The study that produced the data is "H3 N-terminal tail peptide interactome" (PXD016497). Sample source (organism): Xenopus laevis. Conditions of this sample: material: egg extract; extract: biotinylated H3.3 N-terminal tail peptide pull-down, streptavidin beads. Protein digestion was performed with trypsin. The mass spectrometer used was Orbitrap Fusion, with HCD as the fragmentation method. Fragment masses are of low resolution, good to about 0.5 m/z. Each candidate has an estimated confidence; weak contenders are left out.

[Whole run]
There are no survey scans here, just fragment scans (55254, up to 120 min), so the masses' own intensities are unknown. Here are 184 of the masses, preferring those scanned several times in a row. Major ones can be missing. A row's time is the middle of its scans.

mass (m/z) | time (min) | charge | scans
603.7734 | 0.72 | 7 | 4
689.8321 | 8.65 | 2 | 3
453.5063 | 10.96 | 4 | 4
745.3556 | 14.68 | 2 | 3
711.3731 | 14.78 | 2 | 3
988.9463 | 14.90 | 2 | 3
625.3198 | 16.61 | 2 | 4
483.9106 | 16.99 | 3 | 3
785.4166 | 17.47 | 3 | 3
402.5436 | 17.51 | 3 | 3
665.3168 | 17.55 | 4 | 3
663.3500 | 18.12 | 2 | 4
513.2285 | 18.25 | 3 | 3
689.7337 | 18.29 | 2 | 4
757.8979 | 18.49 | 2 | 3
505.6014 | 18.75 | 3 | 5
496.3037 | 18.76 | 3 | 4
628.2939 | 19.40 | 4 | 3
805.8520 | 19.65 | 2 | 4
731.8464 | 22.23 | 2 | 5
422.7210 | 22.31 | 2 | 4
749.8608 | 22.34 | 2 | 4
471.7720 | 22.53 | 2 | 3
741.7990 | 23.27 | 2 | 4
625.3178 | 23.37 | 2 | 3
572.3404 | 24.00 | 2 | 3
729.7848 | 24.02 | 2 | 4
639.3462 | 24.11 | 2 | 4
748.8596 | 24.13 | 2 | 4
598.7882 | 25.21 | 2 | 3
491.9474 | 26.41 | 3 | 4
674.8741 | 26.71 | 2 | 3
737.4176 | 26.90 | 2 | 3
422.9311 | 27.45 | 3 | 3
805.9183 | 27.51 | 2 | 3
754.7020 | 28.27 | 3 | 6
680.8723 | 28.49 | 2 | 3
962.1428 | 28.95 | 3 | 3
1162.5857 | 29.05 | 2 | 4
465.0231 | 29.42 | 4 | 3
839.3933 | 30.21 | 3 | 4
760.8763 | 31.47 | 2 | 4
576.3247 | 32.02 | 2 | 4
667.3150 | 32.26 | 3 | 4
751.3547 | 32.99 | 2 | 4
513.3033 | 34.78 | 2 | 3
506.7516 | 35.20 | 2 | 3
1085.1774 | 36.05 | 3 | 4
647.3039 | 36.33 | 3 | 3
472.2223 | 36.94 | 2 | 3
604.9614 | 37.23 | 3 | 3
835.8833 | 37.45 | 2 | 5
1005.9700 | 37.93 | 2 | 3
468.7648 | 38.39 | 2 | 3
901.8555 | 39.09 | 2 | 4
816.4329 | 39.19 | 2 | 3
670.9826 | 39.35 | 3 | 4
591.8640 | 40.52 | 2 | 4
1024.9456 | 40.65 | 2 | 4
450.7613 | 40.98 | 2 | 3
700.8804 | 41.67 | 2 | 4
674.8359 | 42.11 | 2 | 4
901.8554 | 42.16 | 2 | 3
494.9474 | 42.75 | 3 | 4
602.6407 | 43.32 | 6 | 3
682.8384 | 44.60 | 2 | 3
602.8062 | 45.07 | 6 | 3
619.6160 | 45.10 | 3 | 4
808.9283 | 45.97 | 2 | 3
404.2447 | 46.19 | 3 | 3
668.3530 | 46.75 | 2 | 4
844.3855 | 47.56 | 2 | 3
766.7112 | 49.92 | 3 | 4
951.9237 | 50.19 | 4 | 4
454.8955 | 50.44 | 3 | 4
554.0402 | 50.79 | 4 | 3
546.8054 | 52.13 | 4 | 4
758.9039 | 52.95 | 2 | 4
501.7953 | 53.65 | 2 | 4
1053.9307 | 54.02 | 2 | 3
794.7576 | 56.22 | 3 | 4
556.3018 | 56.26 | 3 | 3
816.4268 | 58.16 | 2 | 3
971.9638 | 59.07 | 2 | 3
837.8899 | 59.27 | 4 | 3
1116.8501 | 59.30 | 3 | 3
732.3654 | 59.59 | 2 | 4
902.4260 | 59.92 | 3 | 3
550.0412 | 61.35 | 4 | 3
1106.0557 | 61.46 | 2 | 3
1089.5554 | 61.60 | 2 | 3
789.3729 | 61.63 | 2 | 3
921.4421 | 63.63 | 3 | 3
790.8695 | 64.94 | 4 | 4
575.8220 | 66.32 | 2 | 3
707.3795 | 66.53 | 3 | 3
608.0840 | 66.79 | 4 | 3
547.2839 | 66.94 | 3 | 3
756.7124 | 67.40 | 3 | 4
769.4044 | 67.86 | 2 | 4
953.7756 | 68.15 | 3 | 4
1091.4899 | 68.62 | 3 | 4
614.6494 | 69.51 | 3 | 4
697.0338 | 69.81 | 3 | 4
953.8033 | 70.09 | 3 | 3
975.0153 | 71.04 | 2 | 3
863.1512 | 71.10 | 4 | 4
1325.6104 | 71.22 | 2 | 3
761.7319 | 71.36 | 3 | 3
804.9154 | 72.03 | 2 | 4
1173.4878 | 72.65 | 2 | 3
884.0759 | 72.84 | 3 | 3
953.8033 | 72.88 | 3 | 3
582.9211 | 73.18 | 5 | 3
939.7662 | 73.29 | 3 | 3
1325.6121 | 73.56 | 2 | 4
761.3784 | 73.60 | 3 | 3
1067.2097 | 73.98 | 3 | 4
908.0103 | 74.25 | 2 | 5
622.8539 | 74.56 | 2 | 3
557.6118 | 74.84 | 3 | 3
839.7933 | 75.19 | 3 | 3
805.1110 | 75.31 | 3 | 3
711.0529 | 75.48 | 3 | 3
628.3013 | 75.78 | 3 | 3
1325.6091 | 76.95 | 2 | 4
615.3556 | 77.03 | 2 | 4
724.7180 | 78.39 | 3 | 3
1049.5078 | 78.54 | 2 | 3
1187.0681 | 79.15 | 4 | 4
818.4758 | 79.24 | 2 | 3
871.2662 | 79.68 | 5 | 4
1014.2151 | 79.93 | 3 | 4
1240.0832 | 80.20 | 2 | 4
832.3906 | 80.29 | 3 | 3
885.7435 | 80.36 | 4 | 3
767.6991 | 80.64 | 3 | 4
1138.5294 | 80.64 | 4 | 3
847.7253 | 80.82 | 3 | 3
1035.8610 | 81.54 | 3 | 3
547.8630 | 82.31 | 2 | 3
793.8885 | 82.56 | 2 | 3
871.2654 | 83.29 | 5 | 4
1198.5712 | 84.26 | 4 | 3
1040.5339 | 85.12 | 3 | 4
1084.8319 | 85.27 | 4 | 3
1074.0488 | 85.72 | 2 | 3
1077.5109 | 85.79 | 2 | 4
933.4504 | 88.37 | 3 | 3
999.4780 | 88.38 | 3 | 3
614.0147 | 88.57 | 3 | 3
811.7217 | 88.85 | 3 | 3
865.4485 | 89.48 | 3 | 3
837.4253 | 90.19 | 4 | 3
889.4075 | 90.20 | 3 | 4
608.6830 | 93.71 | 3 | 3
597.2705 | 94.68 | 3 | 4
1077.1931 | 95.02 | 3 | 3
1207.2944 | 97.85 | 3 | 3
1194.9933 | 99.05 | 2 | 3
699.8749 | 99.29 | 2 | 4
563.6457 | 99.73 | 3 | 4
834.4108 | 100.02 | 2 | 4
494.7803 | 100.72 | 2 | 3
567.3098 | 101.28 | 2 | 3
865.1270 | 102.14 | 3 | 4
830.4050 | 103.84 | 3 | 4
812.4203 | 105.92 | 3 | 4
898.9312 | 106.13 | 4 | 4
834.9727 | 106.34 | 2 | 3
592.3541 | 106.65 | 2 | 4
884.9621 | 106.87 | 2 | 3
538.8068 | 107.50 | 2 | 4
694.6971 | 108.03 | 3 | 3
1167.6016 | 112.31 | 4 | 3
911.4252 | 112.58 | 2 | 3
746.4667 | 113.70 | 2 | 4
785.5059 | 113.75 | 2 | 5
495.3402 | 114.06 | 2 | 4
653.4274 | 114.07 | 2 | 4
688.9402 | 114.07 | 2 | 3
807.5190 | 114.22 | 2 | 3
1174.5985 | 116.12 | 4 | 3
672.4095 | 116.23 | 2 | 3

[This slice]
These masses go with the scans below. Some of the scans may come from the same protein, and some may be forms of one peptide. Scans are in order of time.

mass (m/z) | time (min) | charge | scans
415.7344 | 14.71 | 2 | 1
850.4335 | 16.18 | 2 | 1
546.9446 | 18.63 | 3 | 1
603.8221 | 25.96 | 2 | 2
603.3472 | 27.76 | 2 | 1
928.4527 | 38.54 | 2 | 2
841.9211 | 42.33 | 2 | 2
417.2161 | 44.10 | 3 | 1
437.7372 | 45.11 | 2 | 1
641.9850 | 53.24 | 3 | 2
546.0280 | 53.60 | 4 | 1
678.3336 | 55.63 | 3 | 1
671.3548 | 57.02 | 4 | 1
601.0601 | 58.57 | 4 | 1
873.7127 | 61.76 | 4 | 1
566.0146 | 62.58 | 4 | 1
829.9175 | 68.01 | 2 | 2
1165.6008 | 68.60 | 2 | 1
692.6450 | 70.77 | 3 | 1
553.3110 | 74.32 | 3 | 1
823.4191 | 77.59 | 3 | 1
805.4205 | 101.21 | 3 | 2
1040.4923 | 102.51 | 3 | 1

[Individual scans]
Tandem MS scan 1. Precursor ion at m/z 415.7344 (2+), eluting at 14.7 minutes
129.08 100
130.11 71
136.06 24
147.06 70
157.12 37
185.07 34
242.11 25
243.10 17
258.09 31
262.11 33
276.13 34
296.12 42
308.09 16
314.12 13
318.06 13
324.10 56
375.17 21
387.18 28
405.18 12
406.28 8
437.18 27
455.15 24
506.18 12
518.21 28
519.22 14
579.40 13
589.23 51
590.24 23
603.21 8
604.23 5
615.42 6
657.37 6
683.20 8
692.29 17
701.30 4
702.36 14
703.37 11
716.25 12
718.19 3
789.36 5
Top hit: GALALEEK, probability 98%
Source protein: Myosin-9 (myh9.L, O93522)
Assignments: 147.06 (y1+ +K), 276.13 (y2+ +E), 405.18 (y3+ +E), 518.21 (y4+ +L), 589.23 (y5+ +A), 702.36 (y6+ +L), 129.08 (b2+ +GA), 242.11 (b3+ +L), 258.09 (y2-H2O+), 387.18 (y3-H2O+ or y7++), 590.24 (y5+ M+1)

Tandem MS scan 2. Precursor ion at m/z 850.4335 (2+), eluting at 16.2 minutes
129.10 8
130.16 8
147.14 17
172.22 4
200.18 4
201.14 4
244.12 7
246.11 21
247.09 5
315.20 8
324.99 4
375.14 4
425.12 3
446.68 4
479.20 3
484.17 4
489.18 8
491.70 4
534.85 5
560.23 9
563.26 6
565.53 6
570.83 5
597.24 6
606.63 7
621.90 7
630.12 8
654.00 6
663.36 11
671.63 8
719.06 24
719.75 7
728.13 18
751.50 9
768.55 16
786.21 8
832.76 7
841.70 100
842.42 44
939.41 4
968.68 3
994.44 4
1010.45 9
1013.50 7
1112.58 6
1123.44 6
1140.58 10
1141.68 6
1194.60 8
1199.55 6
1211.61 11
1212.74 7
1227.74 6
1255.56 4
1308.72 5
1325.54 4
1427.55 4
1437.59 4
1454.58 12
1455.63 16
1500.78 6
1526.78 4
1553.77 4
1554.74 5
Top hit: QALEGERNELANEVK, probability 99%
Source protein: Myosin-9 (myh9.L, O93522)
Assignments: 147.14 (y1+ +K), 246.11 (y2+ +V), 375.14 (y3+ +E), 489.18 (y4+ +N), 560.23 (y5+ +A), 1500.78 (y13+), 200.18 (b2+ +QA), 1140.58 (b10+), 1211.61 (b11+ +A), 1325.54 (b12+ +N), 663.36 (b12++), 1454.58 (b13+ +E), 129.10 (y1-H2O+), 130.16 (y1-NH3+), 1554.74 (y14-NH3+), 425.12 (b4-NH3+), 1010.45 (b9-NH3+), 1123.44 (b10-NH3+), 1194.60 (b11-NH3+), 1437.59 (b13-NH3+), 768.55 (b14-H2O++), 1112.58 (a10+), 841.70 (precursor-H2O++), 842.42 (precursor-NH3++), 1141.68 (b10+ M+1), 1212.74 (b11+ M+1)

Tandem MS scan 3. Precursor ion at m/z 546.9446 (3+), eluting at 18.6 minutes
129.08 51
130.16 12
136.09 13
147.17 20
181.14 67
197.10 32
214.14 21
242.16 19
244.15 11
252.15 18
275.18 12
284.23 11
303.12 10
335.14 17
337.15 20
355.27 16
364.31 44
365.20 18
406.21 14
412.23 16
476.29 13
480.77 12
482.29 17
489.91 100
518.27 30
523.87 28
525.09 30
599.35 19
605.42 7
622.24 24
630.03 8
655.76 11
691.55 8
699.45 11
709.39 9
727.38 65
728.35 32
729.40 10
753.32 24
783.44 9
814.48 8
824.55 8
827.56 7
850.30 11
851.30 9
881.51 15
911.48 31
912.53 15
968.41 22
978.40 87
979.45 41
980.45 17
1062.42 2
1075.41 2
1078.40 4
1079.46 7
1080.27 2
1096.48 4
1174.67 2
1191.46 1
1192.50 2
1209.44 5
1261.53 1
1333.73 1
Top hit: QISTLQSQMTDMKK, probability 98%
Source protein: Myosin-9 (myh9.L, O93522)
Assignments: 147.17 (y1+ +K), 275.18 (y2+ +K), 406.21 (y3+ +M), 622.24 (y5+ +TD), 753.32 (y6+ +M), 881.51 (y7+ +Q), 968.41 (y8+ +S), 1096.48 (y9+ +Q), 1209.44 (y10+ +L), 605.42 (y10++), 655.76 (y11++ +T), 699.45 (y12++ +S), 242.16 (b2+ +QI), 129.08 (y1-H2O+), 1078.40 (y9-H2O+), 1079.46 (y9-NH3+), 412.23 (b4-H2O+), 214.14 (a2+), 1080.27 (y9-NH3+ M+1)

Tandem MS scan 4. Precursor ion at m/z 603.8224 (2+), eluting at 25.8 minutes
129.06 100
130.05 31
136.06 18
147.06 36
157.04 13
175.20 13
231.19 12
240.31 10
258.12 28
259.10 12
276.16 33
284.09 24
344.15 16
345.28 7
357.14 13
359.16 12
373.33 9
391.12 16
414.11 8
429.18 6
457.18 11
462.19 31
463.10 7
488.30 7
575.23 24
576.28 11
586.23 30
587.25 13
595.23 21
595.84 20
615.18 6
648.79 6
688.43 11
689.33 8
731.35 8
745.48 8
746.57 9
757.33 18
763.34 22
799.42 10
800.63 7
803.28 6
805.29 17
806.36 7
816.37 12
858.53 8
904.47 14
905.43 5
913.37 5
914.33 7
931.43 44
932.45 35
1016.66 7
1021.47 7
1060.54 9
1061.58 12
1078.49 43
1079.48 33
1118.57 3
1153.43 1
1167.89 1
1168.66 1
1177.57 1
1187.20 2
Top hit: KFDQLLGEEK, probability 99%
Source protein: Myosin-9 (myh9.L, O93522)
Assignments: 147.06 (y1+ +K), 462.19 (y4+ +GEE), 575.23 (y5+ +L), 688.43 (y6+ +L), 816.37 (y7+ +Q), 931.43 (y8+ +D), 1078.49 (y9+ +F), 391.12 (b3+ +KFD), 745.48 (b6+ +QLL), 1060.54 (b9+ +GEE), 129.06 (y1-H2O+), 799.42 (y7-NH3+), 615.18 (b5-NH3+), 258.12 (b2-H2O+ or y2-H2O+), 276.16 (y2+ or b2+), 457.18 (y8-H2O++ or b8-H2O++), 463.10 (y4+ M+1), 576.28 (y5+ M+1), 1079.48 (y9+ M+1)

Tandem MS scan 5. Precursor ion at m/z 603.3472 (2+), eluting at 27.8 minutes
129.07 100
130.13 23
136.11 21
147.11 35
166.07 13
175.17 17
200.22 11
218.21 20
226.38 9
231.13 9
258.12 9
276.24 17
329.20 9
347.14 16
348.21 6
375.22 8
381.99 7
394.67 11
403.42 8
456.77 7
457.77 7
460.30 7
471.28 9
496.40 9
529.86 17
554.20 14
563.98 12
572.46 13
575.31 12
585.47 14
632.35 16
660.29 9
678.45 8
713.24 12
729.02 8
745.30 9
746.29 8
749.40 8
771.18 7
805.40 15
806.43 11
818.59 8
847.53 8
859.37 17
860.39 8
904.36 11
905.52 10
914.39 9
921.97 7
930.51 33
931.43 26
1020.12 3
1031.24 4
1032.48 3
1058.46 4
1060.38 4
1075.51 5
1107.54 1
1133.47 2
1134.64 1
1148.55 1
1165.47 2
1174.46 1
Top hit: FKANITALEAK, probability 99%
Source protein: Myosin-9 (myh9.L, O93522)
Assignments: 147.11 (y1+ +K), 218.21 (y2+ +A), 460.30 (y4+ +LE), 632.35 (y6+ +TA), 745.30 (y7+ +I), 930.51 (y9+ +AN), 1058.46 (y10+ +K), 529.86 (y10++), 276.24 (b2+ +FK), 129.07 (y1-H2O+), 200.22 (y2-H2O+), 456.77 (y9-H2O++), 258.12 (b2-H2O+), 329.20 (b3-H2O+ or y3-H2O+), 347.14 (y3+ or b3+), 859.37 (y8+ or b8+)

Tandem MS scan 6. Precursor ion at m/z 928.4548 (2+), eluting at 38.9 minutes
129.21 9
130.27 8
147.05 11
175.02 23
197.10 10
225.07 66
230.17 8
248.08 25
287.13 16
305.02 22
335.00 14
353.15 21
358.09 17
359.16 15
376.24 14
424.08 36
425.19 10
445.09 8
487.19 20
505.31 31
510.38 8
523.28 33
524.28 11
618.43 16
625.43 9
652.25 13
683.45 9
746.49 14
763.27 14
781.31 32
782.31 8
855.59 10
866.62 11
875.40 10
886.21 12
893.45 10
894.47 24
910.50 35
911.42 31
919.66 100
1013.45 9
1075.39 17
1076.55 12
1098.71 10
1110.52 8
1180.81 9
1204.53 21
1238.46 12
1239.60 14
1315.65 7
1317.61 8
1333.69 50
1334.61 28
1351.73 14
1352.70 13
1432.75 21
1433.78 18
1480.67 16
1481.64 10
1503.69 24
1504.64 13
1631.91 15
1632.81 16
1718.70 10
Top hit: HSQAVEELSEQLEQTK, probability 99%
Source protein: Myosin-9 (myh9.L, O93522)
Assignments: 147.05 (y1+ +K), 248.08 (y2+ +T), 376.24 (y3+ +Q), 505.31 (y4+ +E), 618.43 (y5+ +L), 746.49 (y6+ +Q), 875.40 (y7+ +E), 1075.39 (y9+ +LS), 1204.53 (y10+ +E), 1333.69 (y11+ +E), 1432.75 (y12+ +V), 1503.69 (y13+ +A), 1631.91 (y14+ +Q), 1718.70 (y15+ +S), 225.07 (b2+ +HS), 353.15 (b3+ +Q), 424.08 (b4+ +A), 523.28 (b5+ +V), 652.25 (b6+ +E), 781.31 (b7+ +E), 894.47 (b8+ +L), 1110.52 (b10+ +SE), 1238.46 (b11+ +Q), 1351.73 (b12+ +L), 1480.67 (b13+ +E), 855.59 (b15++ +QT), 129.21 (y1-H2O+), 230.17 (y2-H2O+), 358.09 (y3-H2O+), 487.19 (y4-H2O+), 1315.65 (y11-H2O+), 335.00 (b3-H2O+), 763.27 (b7-H2O+), 197.10 (a2+), 919.66 (precursor-H2O++), 425.19 (b4+ M+1), 524.28 (b5+ M+1), 782.31 (b7+ M+1), 1076.55 (y9+ M+1), 1352.70 (b12+ M+1), 1433.78 (y12+ M+1), 1481.64 (b13+ M+1), 1504.64 (y13+ M+1), 1632.81 (y14+ M+1)

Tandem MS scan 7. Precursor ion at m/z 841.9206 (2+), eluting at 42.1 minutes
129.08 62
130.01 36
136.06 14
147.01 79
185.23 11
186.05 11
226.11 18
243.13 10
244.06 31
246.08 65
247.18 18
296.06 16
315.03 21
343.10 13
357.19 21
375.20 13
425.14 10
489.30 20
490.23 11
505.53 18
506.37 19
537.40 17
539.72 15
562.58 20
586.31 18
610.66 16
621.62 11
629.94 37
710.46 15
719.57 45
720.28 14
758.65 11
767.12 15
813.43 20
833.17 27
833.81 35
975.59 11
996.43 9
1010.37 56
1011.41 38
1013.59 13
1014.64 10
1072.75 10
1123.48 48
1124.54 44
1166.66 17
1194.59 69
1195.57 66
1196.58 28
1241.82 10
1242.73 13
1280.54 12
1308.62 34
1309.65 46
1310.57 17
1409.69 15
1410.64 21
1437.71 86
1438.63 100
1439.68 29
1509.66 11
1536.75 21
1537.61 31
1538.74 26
Compared with scan 2, the neutral mass is about 17.03 Da lighter. Shared peaks include that scan's y1+, y2+, y3+ and y4+. Moved by the same mass: scan 2's b10+ to 1123.48, b11+ to 1194.59, b12+ to 1308.62, b13+ to 1437.71.
Top hit: [-17.0265]-QALEGERNELANEVK, probability 99%
Source protein: Myosin-9 (myh9.L, O93522)
Assignments: 147.01 (y1+ +K), 246.08 (y2+ +V), 375.20 (y3+ +E), 489.30 (y4+ +N), 1072.75 (y9+), 629.94 (y11++ +GE), 296.06 (b3+ +[-17.0265]-QAL), 425.14 (b4+ +E), 767.12 (b7+ +GER), 1010.37 (b9+ +NE), 1123.48 (b10+ +L), 1194.59 (b11+ +A), 1308.62 (b12+ +N), 1437.71 (b13+ +E), 719.57 (b13++), 1536.75 (b14+ +V), 129.08 (y1-H2O+), 357.19 (y3-H2O+), 1280.54 (a12+), 833.17 (precursor-H2O++), 833.81 (precursor-NH3++), 1011.41 (b9+ M+1), 1195.57 (b11+ M+1)

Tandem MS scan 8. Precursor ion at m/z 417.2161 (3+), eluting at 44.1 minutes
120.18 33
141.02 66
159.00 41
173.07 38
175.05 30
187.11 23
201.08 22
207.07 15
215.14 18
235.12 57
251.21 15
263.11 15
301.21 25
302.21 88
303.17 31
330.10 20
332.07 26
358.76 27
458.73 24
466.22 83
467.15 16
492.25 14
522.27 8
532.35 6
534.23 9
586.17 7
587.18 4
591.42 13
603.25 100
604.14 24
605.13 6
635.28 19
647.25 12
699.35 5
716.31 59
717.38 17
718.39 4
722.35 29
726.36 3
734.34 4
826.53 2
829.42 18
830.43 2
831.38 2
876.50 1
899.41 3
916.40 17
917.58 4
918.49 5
Top hit: ADFSIIHYAGR, probability 99%
Source protein: Myosin-9 (myh9.L, O93522)
Assignments: 175.05 (y1+ +R), 303.17 (y3+ +AG), 466.22 (y4+ +Y), 603.25 (y5+ +H), 302.21 (y5++), 716.31 (y6+ +I), 358.76 (y6++), 829.42 (y7+ +I), 916.40 (y8+ +S), 458.73 (y8++), 532.35 (y9++ +F), 187.11 (b2+ +AD), 534.23 (b5+ +FSI), 647.25 (b6+ +I), 215.14 (y2-NH3+), 586.17 (y5-NH3+), 699.35 (y6-NH3+), 899.41 (y8-NH3+), 159.00 (a2+), 120.18 (immonium F), 467.15 (y4+ M+1), 604.14 (y5+ M+1), 717.38 (y6+ M+1), 830.43 (y7+ M+1), 917.58 (y8+ M+1)

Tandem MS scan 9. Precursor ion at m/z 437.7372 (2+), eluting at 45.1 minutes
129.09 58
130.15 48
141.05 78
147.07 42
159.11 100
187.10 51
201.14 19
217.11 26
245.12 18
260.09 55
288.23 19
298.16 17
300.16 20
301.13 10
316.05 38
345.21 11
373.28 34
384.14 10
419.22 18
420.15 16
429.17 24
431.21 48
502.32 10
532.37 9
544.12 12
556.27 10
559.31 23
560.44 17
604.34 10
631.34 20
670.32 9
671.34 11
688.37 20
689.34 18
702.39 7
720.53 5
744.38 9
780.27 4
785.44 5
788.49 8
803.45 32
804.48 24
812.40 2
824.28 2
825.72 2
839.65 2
Top hit: ADEWLLK, probability 99%
Source protein: Myosin-9 (myh9.L, O93522)
Assignments: 147.07 (y1+ +K), 260.09 (y2+ +L), 373.28 (y3+ +L), 559.31 (y4+ +W), 688.37 (y5+ +E), 803.45 (y6+ +D), 187.10 (b2+ +AD), 316.05 (b3+ +E), 129.09 (y1-H2O+), 670.32 (y5-H2O+), 671.34 (y5-NH3+), 785.44 (y6-H2O+), 298.16 (b3-H2O+), 288.23 (a3+)

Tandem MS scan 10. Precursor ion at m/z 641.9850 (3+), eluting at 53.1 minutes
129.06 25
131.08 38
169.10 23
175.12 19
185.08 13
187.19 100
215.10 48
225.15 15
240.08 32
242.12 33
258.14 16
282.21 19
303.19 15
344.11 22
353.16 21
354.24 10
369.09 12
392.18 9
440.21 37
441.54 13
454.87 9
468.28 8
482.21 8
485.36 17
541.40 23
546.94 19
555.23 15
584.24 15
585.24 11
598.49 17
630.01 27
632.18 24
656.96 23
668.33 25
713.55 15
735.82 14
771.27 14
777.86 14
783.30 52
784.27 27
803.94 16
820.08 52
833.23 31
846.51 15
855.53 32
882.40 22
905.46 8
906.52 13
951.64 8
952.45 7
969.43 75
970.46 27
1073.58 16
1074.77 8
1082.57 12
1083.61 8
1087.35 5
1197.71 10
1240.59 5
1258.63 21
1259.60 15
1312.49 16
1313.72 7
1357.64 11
Top hit: LQQELDDISVDLDHQR, probability 99%
Source protein: Myosin-9 (myh9.L, O93522)
Assignments: 175.12 (y1+ +R), 303.19 (y2+ +Q), 440.21 (y3+ +H), 555.23 (y4+ +D), 668.33 (y5+ +L), 783.30 (y6+ +D), 392.18 (y6++), 882.40 (y7+ +V), 969.43 (y8+ +S), 485.36 (y8++), 1082.57 (y9+ +I), 1312.49 (y11+ +DD), 656.96 (y11++), 713.55 (y12++ +L), 777.86 (y13++ +E), 242.12 (b2+ +LQ), 225.15 (b2-NH3+), 353.16 (b3-NH3+), 482.21 (b4-NH3+), 784.27 (y6+ M+1), 970.46 (y8+ M+1), 1083.61 (y9+ M+1)

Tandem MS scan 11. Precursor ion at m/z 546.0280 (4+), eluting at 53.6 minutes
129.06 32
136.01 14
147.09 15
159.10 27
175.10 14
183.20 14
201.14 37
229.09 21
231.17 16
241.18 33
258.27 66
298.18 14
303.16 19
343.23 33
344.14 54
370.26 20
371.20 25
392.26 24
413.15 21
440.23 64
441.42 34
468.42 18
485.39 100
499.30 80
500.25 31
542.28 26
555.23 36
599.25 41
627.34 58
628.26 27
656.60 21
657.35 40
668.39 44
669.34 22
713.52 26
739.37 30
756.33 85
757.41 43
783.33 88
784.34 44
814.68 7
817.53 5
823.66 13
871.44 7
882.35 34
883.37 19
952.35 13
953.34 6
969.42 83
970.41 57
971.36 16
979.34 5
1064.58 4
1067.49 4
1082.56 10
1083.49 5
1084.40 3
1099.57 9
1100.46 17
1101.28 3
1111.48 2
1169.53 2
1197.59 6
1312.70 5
Relative to scan 10, this peptide measures about 257.15 Da heavier. Shared peaks include scan 10's y6++, y7+, y8+, y8++, y9+, y11+, y11++ and y12++. Moved by the same mass: that scan's b2+ to 499.30 (b4+ here).
Top hit: TRLQQELDDISVDLDHQR, probability 99%
Source protein: Myosin-9 (myh9.L, O93522)
Assignments: 175.10 (y1+ +R), 303.16 (y2+ +Q), 440.23 (y3+ +H), 555.23 (y4+ +D), 668.39 (y5+ +L), 783.33 (y6+ +D), 392.26 (y6++), 882.35 (y7+ +V), 969.42 (y8+ +S), 485.39 (y8++), 1082.56 (y9+ +I), 1197.59 (y10+ +D), 599.25 (y10++), 1312.70 (y11+ +D), 656.60 (y11++), 713.52 (y12++ +L), 258.27 (b2+ +TR), 371.20 (b3+ +L), 499.30 (b4+ +Q), 627.34 (b5+ +Q), 756.33 (b6+ +E), 1099.57 (b9+ +LDD), 871.44 (b15++), 952.35 (y8-NH3+), 1064.58 (y9-H2O+), 739.37 (b6-NH3+), 343.23 (a3+), 500.25 (b4+ M+1), 628.26 (b5+ M+1), 669.34 (y5+ M+1), 784.34 (y6+ M+1), 883.37 (y7+ M+1), 953.34 (y8-NH3+ M+1), 970.41 (y8+ M+1), 1083.49 (y9+ M+1)

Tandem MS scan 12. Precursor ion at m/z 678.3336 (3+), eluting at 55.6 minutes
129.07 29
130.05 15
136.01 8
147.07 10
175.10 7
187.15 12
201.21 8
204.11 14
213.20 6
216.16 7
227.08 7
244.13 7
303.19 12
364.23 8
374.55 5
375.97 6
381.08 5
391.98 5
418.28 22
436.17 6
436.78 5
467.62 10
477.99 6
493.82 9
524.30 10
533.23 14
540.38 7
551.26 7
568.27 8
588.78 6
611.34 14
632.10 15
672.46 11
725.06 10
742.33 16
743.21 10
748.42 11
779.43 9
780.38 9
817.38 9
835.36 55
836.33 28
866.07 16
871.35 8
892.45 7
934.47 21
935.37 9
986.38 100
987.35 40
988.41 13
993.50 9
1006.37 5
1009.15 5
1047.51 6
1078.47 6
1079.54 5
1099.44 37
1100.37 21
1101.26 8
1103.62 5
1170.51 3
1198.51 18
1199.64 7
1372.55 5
Top hit: [-17.0265]-QLRTEMEDLVSSKDDVGK, probability 99%
Source protein: Myosin-9 (myh9.L, O93522)
Assignments: 147.07 (y1+ +K), 204.11 (y2+ +G), 303.19 (y3+ +V), 418.28 (y4+ +D), 533.23 (y5+ +D), 748.42 (y7+ +SK), 835.36 (y8+ +S), 934.47 (y9+ +V), 467.62 (y9++), 1047.51 (y10+ +L), 524.30 (y10++), 381.08 (b3+ +[-17.0265]-QLR), 611.34 (b5+ +TE), 742.33 (b6+ +M), 871.35 (b7+ +E), 436.17 (b7++), 986.38 (b8+ +D), 493.82 (b8++), 1099.44 (b9+ +L), 1198.51 (b10+ +V), 1372.55 (b12+ +SS), 866.07 (b15++ +KDD), 129.07 (y1-H2O+), 187.15 (y2-NH3+), 817.38 (y8-H2O+), 364.23 (b3-NH3+), 672.46 (precursor-H2O+++), 743.21 (b6+ M+1), 836.33 (y8+ M+1), 935.37 (y9+ M+1), 987.35 (b8+ M+1), 1100.37 (b9+ M+1), 1199.64 (b10+ M+1)

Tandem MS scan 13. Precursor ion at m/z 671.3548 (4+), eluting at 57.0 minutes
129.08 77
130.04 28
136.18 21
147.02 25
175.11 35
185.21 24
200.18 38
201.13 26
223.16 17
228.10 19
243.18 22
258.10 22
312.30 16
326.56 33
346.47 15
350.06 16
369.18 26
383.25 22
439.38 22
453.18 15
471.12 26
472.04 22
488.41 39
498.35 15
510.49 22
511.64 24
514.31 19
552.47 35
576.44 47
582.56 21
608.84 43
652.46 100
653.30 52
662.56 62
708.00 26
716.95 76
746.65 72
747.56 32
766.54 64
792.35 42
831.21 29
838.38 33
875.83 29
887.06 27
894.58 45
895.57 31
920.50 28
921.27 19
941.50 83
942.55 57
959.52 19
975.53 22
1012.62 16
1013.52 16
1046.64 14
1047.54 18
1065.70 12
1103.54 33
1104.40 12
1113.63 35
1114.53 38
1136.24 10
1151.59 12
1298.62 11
Top hit: KRPQAALEQEVESLGAHLNAYTTR, probability 99%
Source protein: Cytochrome b-c1 complex subunit 1, mitochondrial (XELAEV_18024007mg, A0A974D564)
Assignments: 175.11 (y1+ +R), 838.38 (y7+), 975.53 (y8+ +H), 488.41 (y8++), 1046.64 (y9+ +A), 1103.54 (y10+ +G), 552.47 (y10++), 608.84 (y11++ +L), 716.95 (y13++ +ES), 766.54 (y14++ +V), 959.52 (y17++ +EQE), 326.56 (b6++), 383.25 (b7++ +L), 894.58 (b8+ +E), 1151.59 (b10+ +QE), 576.44 (b10++), 258.10 (y2-H2O+), 708.00 (y13-H2O++), 511.64 (y14+++ or b9++), 652.46 (y12++ or b6+), 136.18 (immonium Y), 895.57 (b8+ M+1), 1104.40 (y10+ M+1)

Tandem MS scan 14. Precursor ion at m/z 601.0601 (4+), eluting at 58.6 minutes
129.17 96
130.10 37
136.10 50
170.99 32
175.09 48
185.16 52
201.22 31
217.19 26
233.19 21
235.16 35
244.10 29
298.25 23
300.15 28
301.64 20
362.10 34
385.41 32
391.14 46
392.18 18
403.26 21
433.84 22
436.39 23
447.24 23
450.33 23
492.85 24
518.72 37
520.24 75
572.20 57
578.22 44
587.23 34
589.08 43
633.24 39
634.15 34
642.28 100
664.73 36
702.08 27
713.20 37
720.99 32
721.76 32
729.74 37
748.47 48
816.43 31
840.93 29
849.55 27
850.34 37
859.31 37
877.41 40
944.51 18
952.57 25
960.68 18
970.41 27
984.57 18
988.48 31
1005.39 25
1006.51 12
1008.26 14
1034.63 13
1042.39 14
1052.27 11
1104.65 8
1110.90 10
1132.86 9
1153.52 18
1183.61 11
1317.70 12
Top hit: KIRELESQIGELQEDLESER, probability 99%
Source protein: Myosin-9 (myh9.L, O93522)
Assignments: 175.09 (y1+ +R), 391.14 (y3+ +SE), 520.24 (y4+ +E), 633.24 (y5+ +L), 748.47 (y6+ +D), 877.41 (y7+ +E), 1005.39 (y8+ +Q), 720.99 (y18+++), 385.41 (b6++), 984.57 (b8+ +SQ), 492.85 (b8++), 578.22 (b10++ +IG), 642.28 (b11++ +E), 1006.51 (y8+ M+1)

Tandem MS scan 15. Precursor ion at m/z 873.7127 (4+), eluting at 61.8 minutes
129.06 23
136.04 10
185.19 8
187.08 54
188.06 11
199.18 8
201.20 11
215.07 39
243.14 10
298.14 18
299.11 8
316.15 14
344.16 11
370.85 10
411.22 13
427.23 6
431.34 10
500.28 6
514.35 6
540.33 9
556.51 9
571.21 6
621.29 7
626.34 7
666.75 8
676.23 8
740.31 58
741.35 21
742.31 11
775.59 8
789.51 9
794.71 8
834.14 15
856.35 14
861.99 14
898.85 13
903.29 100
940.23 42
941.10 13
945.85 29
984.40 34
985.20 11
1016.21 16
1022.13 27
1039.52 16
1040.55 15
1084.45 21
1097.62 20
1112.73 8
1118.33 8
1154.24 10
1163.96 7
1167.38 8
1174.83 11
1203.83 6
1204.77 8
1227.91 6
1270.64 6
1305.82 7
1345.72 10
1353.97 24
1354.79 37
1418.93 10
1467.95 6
Top hit: unidentified

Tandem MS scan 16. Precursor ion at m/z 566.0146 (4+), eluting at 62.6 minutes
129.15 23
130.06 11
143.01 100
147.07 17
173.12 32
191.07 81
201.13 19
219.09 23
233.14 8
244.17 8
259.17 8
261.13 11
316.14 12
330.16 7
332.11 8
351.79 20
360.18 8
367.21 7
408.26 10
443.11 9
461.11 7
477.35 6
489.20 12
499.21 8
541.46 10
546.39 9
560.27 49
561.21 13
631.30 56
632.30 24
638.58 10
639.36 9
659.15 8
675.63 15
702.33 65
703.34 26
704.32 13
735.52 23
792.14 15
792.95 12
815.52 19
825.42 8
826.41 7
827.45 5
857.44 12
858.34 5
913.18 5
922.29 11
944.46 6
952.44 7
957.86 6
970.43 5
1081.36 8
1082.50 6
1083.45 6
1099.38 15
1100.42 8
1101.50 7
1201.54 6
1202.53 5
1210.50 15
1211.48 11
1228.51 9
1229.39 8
Top hit: SMEAEMIHMQEELAAAERGK, probability 99%
Source protein: Myosin-9 (myh9.L, O93522)
Assignments: 147.07 (y1+ +K), 360.18 (y3+ +RG), 489.20 (y4+ +E), 560.27 (y5+ +A), 631.30 (y6+ +A), 316.14 (y6++), 702.33 (y7+ +A), 351.79 (y7++), 815.52 (y8+ +L), 408.26 (y8++), 944.46 (y9+ +E), 1201.54 (y11+ +QE), 735.52 (y13++ +HM), 857.44 (y15++ +MI), 922.29 (y16++ +E), 638.58 (y17+++ +A), 219.09 (b2+ +SM), 659.15 (b11++), 129.15 (y1-H2O+), 330.16 (b3-H2O+), 191.07 (a2+), 792.14 (y14++ or b7+), 561.21 (y5+ M+1), 632.30 (y6+ M+1), 703.34 (y7+ M+1), 1202.53 (y11+ M+1)

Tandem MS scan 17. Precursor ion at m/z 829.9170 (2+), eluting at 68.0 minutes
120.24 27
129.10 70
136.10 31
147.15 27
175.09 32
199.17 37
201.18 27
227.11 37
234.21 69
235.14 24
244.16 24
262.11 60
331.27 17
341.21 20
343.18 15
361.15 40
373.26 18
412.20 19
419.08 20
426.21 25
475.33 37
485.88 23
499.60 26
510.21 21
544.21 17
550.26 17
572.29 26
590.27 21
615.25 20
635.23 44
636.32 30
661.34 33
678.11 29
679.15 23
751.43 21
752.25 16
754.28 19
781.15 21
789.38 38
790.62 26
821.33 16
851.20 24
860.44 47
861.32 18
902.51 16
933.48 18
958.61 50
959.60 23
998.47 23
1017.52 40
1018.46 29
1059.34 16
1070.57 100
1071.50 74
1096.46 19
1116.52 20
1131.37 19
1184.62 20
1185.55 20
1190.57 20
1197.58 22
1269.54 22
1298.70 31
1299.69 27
Top hit: NFVNNPLAQADWAAK, probability 99%
Source protein: Myosin-9 (myh9.L, O93522)
Assignments: 147.15 (y1+ +K), 590.27 (y5+), 661.34 (y6+ +A), 789.38 (y7+ +Q), 860.44 (y8+ +A), 1070.57 (y10+ +PL), 1298.70 (y12+ +NN), 262.11 (b2+ +NF), 361.15 (b3+ +V), 998.47 (b9+), 129.10 (y1-H2O+), 201.18 (y2-NH3+), 244.16 (b2-H2O+), 343.18 (b3-H2O+), 234.21 (a2+), 475.33 (y4+ or b4+), 572.29 (b5-NH3+ or y5-H2O+), 1184.62 (y11+ or b11+), 861.32 (y8+ M+1), 1071.50 (y10+ M+1), 1299.69 (y12+ M+1)

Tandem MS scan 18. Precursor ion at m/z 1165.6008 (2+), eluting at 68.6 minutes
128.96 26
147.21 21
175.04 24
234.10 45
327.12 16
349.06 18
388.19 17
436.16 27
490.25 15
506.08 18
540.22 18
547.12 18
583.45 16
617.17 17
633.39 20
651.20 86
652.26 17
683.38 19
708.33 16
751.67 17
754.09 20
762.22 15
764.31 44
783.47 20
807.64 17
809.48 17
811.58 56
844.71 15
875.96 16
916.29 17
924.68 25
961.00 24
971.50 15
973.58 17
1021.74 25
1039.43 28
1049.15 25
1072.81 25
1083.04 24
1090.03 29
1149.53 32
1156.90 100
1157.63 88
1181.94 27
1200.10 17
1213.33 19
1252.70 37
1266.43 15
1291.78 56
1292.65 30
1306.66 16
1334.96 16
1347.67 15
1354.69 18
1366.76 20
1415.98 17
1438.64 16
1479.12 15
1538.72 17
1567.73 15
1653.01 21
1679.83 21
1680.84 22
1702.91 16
Top hit: ANRLQVELDNVNSLLSQSDSK, probability 99%
Source protein: Myosin-9 (myh9.L, O93522)
Assignments: 147.21 (y1+ +K), 234.10 (y2+ +S), 349.06 (y3+ +D), 436.16 (y4+ +S), 651.20 (y6+ +SQ), 764.31 (y7+ +L), 1291.78 (y12+), 583.45 (b5+), 811.58 (b7+ +VE), 924.68 (b8+ +L), 1039.43 (b9+ +D), 1252.70 (b11+ +NV), 1366.76 (b12+ +N), 1679.83 (b15+ +SLL), 1049.15 (b19++), 128.96 (y1-H2O+), 783.47 (a7+), 1156.90 (precursor-H2O++), 652.26 (y6+ M+1), 1292.65 (y12+ M+1), 1680.84 (b15+ M+1)

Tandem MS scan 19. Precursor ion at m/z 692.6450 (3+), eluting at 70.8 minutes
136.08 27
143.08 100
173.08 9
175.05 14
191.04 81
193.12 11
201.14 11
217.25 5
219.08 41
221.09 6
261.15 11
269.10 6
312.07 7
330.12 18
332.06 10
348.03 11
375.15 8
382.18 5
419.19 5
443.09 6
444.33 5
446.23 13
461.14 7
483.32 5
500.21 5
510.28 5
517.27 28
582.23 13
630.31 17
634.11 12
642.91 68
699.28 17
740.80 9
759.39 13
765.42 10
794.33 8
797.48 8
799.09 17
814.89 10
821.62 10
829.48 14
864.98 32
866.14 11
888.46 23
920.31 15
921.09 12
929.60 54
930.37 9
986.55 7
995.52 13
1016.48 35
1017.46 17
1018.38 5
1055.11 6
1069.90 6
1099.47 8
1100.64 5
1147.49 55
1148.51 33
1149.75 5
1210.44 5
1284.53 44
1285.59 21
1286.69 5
Relative to scan 16, the neutral mass is about 185.12 Da lighter. The peaks in common include that scan's b2+. Moved by the same mass: that scan's y3+ to 175.05 (y1+ here), y5+ to 375.15 (y3+ here), y6+ to 446.23 (y4+ here), y7+ to 517.27 (y5+ here), y8+ to 630.31 (y6+ here).
Top hit: SMEAEMIHMQEELAAAER, probability 99%
Source protein: Myosin-9 (myh9.L, O93522)
Assignments: 175.05 (y1+ +R), 375.15 (y3+ +AE), 446.23 (y4+ +A), 517.27 (y5+ +A), 630.31 (y6+ +L), 759.39 (y7+ +E), 888.46 (y8+ +E), 1016.48 (y9+ +Q), 1147.49 (y10+ +M), 1284.53 (y11+ +H), 642.91 (y11++), 699.28 (y12++ +I), 510.28 (y13+++ +M), 829.48 (y14++ +E), 864.98 (y15++ +A), 929.60 (y16++ +E), 219.08 (b2+ +SM), 348.03 (b3+ +E), 419.19 (b4+ +A), 330.12 (b3-H2O+), 191.04 (a2+), 1017.46 (y9+ M+1), 1148.51 (y10+ M+1), 1285.59 (y11+ M+1)

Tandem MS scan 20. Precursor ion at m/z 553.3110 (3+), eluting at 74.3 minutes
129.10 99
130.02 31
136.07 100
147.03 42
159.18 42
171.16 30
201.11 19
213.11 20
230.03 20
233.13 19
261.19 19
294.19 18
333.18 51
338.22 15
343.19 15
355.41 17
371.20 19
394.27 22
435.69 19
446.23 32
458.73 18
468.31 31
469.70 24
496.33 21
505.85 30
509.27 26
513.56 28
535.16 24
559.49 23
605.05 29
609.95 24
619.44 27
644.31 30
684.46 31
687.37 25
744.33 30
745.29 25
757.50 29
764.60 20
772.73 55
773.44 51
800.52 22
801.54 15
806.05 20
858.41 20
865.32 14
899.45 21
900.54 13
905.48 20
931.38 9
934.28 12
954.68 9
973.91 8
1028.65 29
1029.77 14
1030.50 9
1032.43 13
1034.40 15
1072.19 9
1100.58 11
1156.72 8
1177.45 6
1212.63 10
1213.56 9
Top hit: LGSDEKEVIQLLWK, probability 99%
Source protein: Epithelial splicing regulatory protein 1 (esrp1, Q7ZY29)
Assignments: 147.03 (y1+ +K), 333.18 (y2+ +W), 446.23 (y3+ +L), 559.49 (y4+ +L), 687.37 (y5+ +Q), 800.52 (y6+ +I), 899.45 (y7+ +V), 1028.65 (y8+ +E), 1156.72 (y9+ +K), 744.33 (y12++ +SDE), 772.73 (y13++ +G), 171.16 (b2+ +LG), 858.41 (b8+), 1212.63 (b11+ +IQL), 129.10 (y1-H2O+), 371.20 (b7-H2O++), 159.18 (immonium W), 900.54 (y7+ M+1), 1029.77 (y8+ M+1), 1213.56 (b11+ M+1)

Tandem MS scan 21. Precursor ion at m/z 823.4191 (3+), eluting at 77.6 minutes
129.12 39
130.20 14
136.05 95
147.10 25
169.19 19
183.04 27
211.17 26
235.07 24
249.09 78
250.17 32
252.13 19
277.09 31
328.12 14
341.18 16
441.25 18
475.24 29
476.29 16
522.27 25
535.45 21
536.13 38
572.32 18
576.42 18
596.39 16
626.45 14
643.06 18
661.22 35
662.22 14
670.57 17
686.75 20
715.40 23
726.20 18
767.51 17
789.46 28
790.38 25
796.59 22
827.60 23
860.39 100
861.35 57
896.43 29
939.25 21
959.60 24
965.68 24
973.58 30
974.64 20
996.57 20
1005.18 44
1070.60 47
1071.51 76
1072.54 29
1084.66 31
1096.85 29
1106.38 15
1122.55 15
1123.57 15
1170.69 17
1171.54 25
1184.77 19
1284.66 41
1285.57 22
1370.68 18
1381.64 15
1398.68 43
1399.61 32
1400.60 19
Against scan 17, the neutral mass is about 809.42 Da heavier. The peaks in common include scan 17's y1+, y6+, y7+, y8+ and y10+. Shifted by that mass: that scan's b2+ to 1071.51 (b8+ here), b3+ to 1170.69 (b9+ here).
Top hit: YLYVDRNFVNNPLAQADWAAK, probability 99%
Source protein: Myosin-9 (myh9.L, O93522)
Assignments: 147.10 (y1+ +K), 475.24 (y4+ +WAA), 661.22 (y6+ +AD), 789.46 (y7+ +Q), 860.39 (y8+ +A), 973.58 (y9+ +L), 1070.60 (y10+ +P), 965.68 (y17++), 1096.85 (y19++ +YV), 277.09 (b2+ +YL), 1071.51 (b8+), 1170.69 (b9+ +V), 1284.66 (b10+ +N), 643.06 (b10++), 1398.68 (b11+ +N), 129.12 (y1-H2O+), 572.32 (y5-H2O+), 1381.64 (b11-NH3+), 249.09 (a2+), 536.13 (y10++ or b8++), 136.05 (immonium Y), 662.22 (y6+ M+1), 861.35 (y8+ M+1), 974.64 (y9+ M+1), 1072.54 (b8+ M+1), 1285.57 (b10+ M+1), 1399.61 (b11+ M+1)

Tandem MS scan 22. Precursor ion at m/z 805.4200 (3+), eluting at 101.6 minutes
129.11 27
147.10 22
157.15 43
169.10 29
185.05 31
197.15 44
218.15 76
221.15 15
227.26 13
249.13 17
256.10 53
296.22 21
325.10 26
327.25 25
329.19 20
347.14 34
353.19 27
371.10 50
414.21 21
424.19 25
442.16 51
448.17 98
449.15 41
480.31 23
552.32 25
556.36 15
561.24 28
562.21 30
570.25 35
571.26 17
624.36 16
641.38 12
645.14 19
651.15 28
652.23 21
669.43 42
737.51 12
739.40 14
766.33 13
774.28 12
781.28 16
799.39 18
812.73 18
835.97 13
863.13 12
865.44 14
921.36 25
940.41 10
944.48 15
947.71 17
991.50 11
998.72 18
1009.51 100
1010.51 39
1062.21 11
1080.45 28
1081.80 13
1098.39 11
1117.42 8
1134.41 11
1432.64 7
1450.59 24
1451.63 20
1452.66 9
Top hit: KQNANLQTAIAEAEQRGEMALK, probability 50%
Assignments: 147.10 (y1+ +K), 296.22 (y5++), 371.10 (b3+ +KQN), 442.16 (b4+ +A), 556.36 (b5+ +N), 669.43 (b6+ +L), 353.19 (b3-H2O+), 424.19 (b4-H2O+), 414.21 (a4+), 129.11 (b2++ or y1-H2O+), 1134.41 (b21++ or y21-H2O++), 799.39 (precursor-H2O+++)

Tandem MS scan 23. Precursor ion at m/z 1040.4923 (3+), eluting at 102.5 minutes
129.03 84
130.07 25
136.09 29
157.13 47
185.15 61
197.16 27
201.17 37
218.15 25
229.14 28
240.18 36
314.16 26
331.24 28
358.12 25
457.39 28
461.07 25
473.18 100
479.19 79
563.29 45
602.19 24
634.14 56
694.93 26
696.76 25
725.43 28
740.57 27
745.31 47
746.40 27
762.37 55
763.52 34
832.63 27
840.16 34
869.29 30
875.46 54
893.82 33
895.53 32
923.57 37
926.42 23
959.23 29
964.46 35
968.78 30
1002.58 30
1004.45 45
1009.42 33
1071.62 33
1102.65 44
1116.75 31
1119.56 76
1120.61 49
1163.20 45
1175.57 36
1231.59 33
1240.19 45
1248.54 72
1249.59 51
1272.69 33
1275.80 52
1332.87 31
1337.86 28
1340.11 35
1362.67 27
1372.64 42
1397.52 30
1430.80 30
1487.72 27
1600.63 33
Top hit: ALEQQAEEMKTQLEELEDELQATEDAK, probability 99%
Source protein: Myosin-9 (myh9.L, O93522)
Assignments: 218.15 (y2+ +AK), 563.29 (y5+ +TED), 762.37 (y7+ +QA), 875.46 (y8+ +L), 1004.45 (y9+ +E), 1119.56 (y10+ +D), 1248.54 (y11+ +E), 1175.57 (y20++), 1240.19 (y21++ +E), 1275.80 (y22++ +A), 1340.11 (y23++ +Q), 185.15 (b2+ +AL), 314.16 (b3+ +E), 129.03 (y1-H2O+), 157.13 (a2+), 763.52 (y7+ M+1), 1120.61 (y10+ M+1), 1249.59 (y11+ M+1)

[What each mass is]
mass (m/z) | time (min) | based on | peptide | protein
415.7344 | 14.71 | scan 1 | GALALEEK | myh9.L
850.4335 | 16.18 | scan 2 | QALEGERNELANEVK | myh9.L
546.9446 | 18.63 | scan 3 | QISTLQSQMTDMKK | myh9.L
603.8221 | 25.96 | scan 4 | KFDQLLGEEK | myh9.L
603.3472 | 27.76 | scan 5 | FKANITALEAK | myh9.L
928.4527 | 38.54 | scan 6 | HSQAVEELSEQLEQTK | myh9.L
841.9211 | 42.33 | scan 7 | [-17.0265]-QALEGERNELANEVK | myh9.L
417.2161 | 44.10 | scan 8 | ADFSIIHYAGR | myh9.L
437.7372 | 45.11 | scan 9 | ADEWLLK | myh9.L
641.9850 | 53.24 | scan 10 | LQQELDDISVDLDHQR | myh9.L
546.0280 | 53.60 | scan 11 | TRLQQELDDISVDLDHQR | myh9.L
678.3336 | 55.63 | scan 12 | [-17.0265]-QLRTEMEDLVSSKDDVGK | myh9.L
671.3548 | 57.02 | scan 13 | KRPQAALEQEVESLGAHLNAYTTR | Cytochrome b-c1 complex subunit 1, mitochondrial (A0A974D564)
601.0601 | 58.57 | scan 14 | KIRELESQIGELQEDLESER | myh9.L
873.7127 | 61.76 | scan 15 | unlabelled | -
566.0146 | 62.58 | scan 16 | SMEAEMIHMQEELAAAERGK | myh9.L
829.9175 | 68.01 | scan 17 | NFVNNPLAQADWAAK | myh9.L
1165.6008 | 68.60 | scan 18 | ANRLQVELDNVNSLLSQSDSK | myh9.L
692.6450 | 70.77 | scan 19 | SMEAEMIHMQEELAAAER | myh9.L
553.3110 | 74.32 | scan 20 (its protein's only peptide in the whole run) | LGSDEKEVIQLLWK | esrp1 (rests on one peptide)
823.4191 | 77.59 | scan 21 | YLYVDRNFVNNPLAQADWAAK | myh9.L
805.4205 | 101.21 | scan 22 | KQNANLQTAIAEAEQRGEMALK (uncertain) | -
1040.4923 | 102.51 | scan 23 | ALEQQAEEMKTQLEELEDELQATEDAK | myh9.L

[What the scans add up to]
- Scans 1, 2, 3, 4, 5, 6, 7, 8, 9, 10, 11, 12, 14, 16, 17, 18, 19, 21 and 23: 18 peptides of Myosin-9 (myh9.L, O93522). These scans cover residues 9-29, 566-576, 581-587, 1105-1124, 1194-1209, 1220-1234, 1275-1295, 1358-1371, 1416-1433, 1445-1454, 1501-1518, 1529-1555, 1677-1696, 1717-1724 and 1805-1815 of its 1964 residues.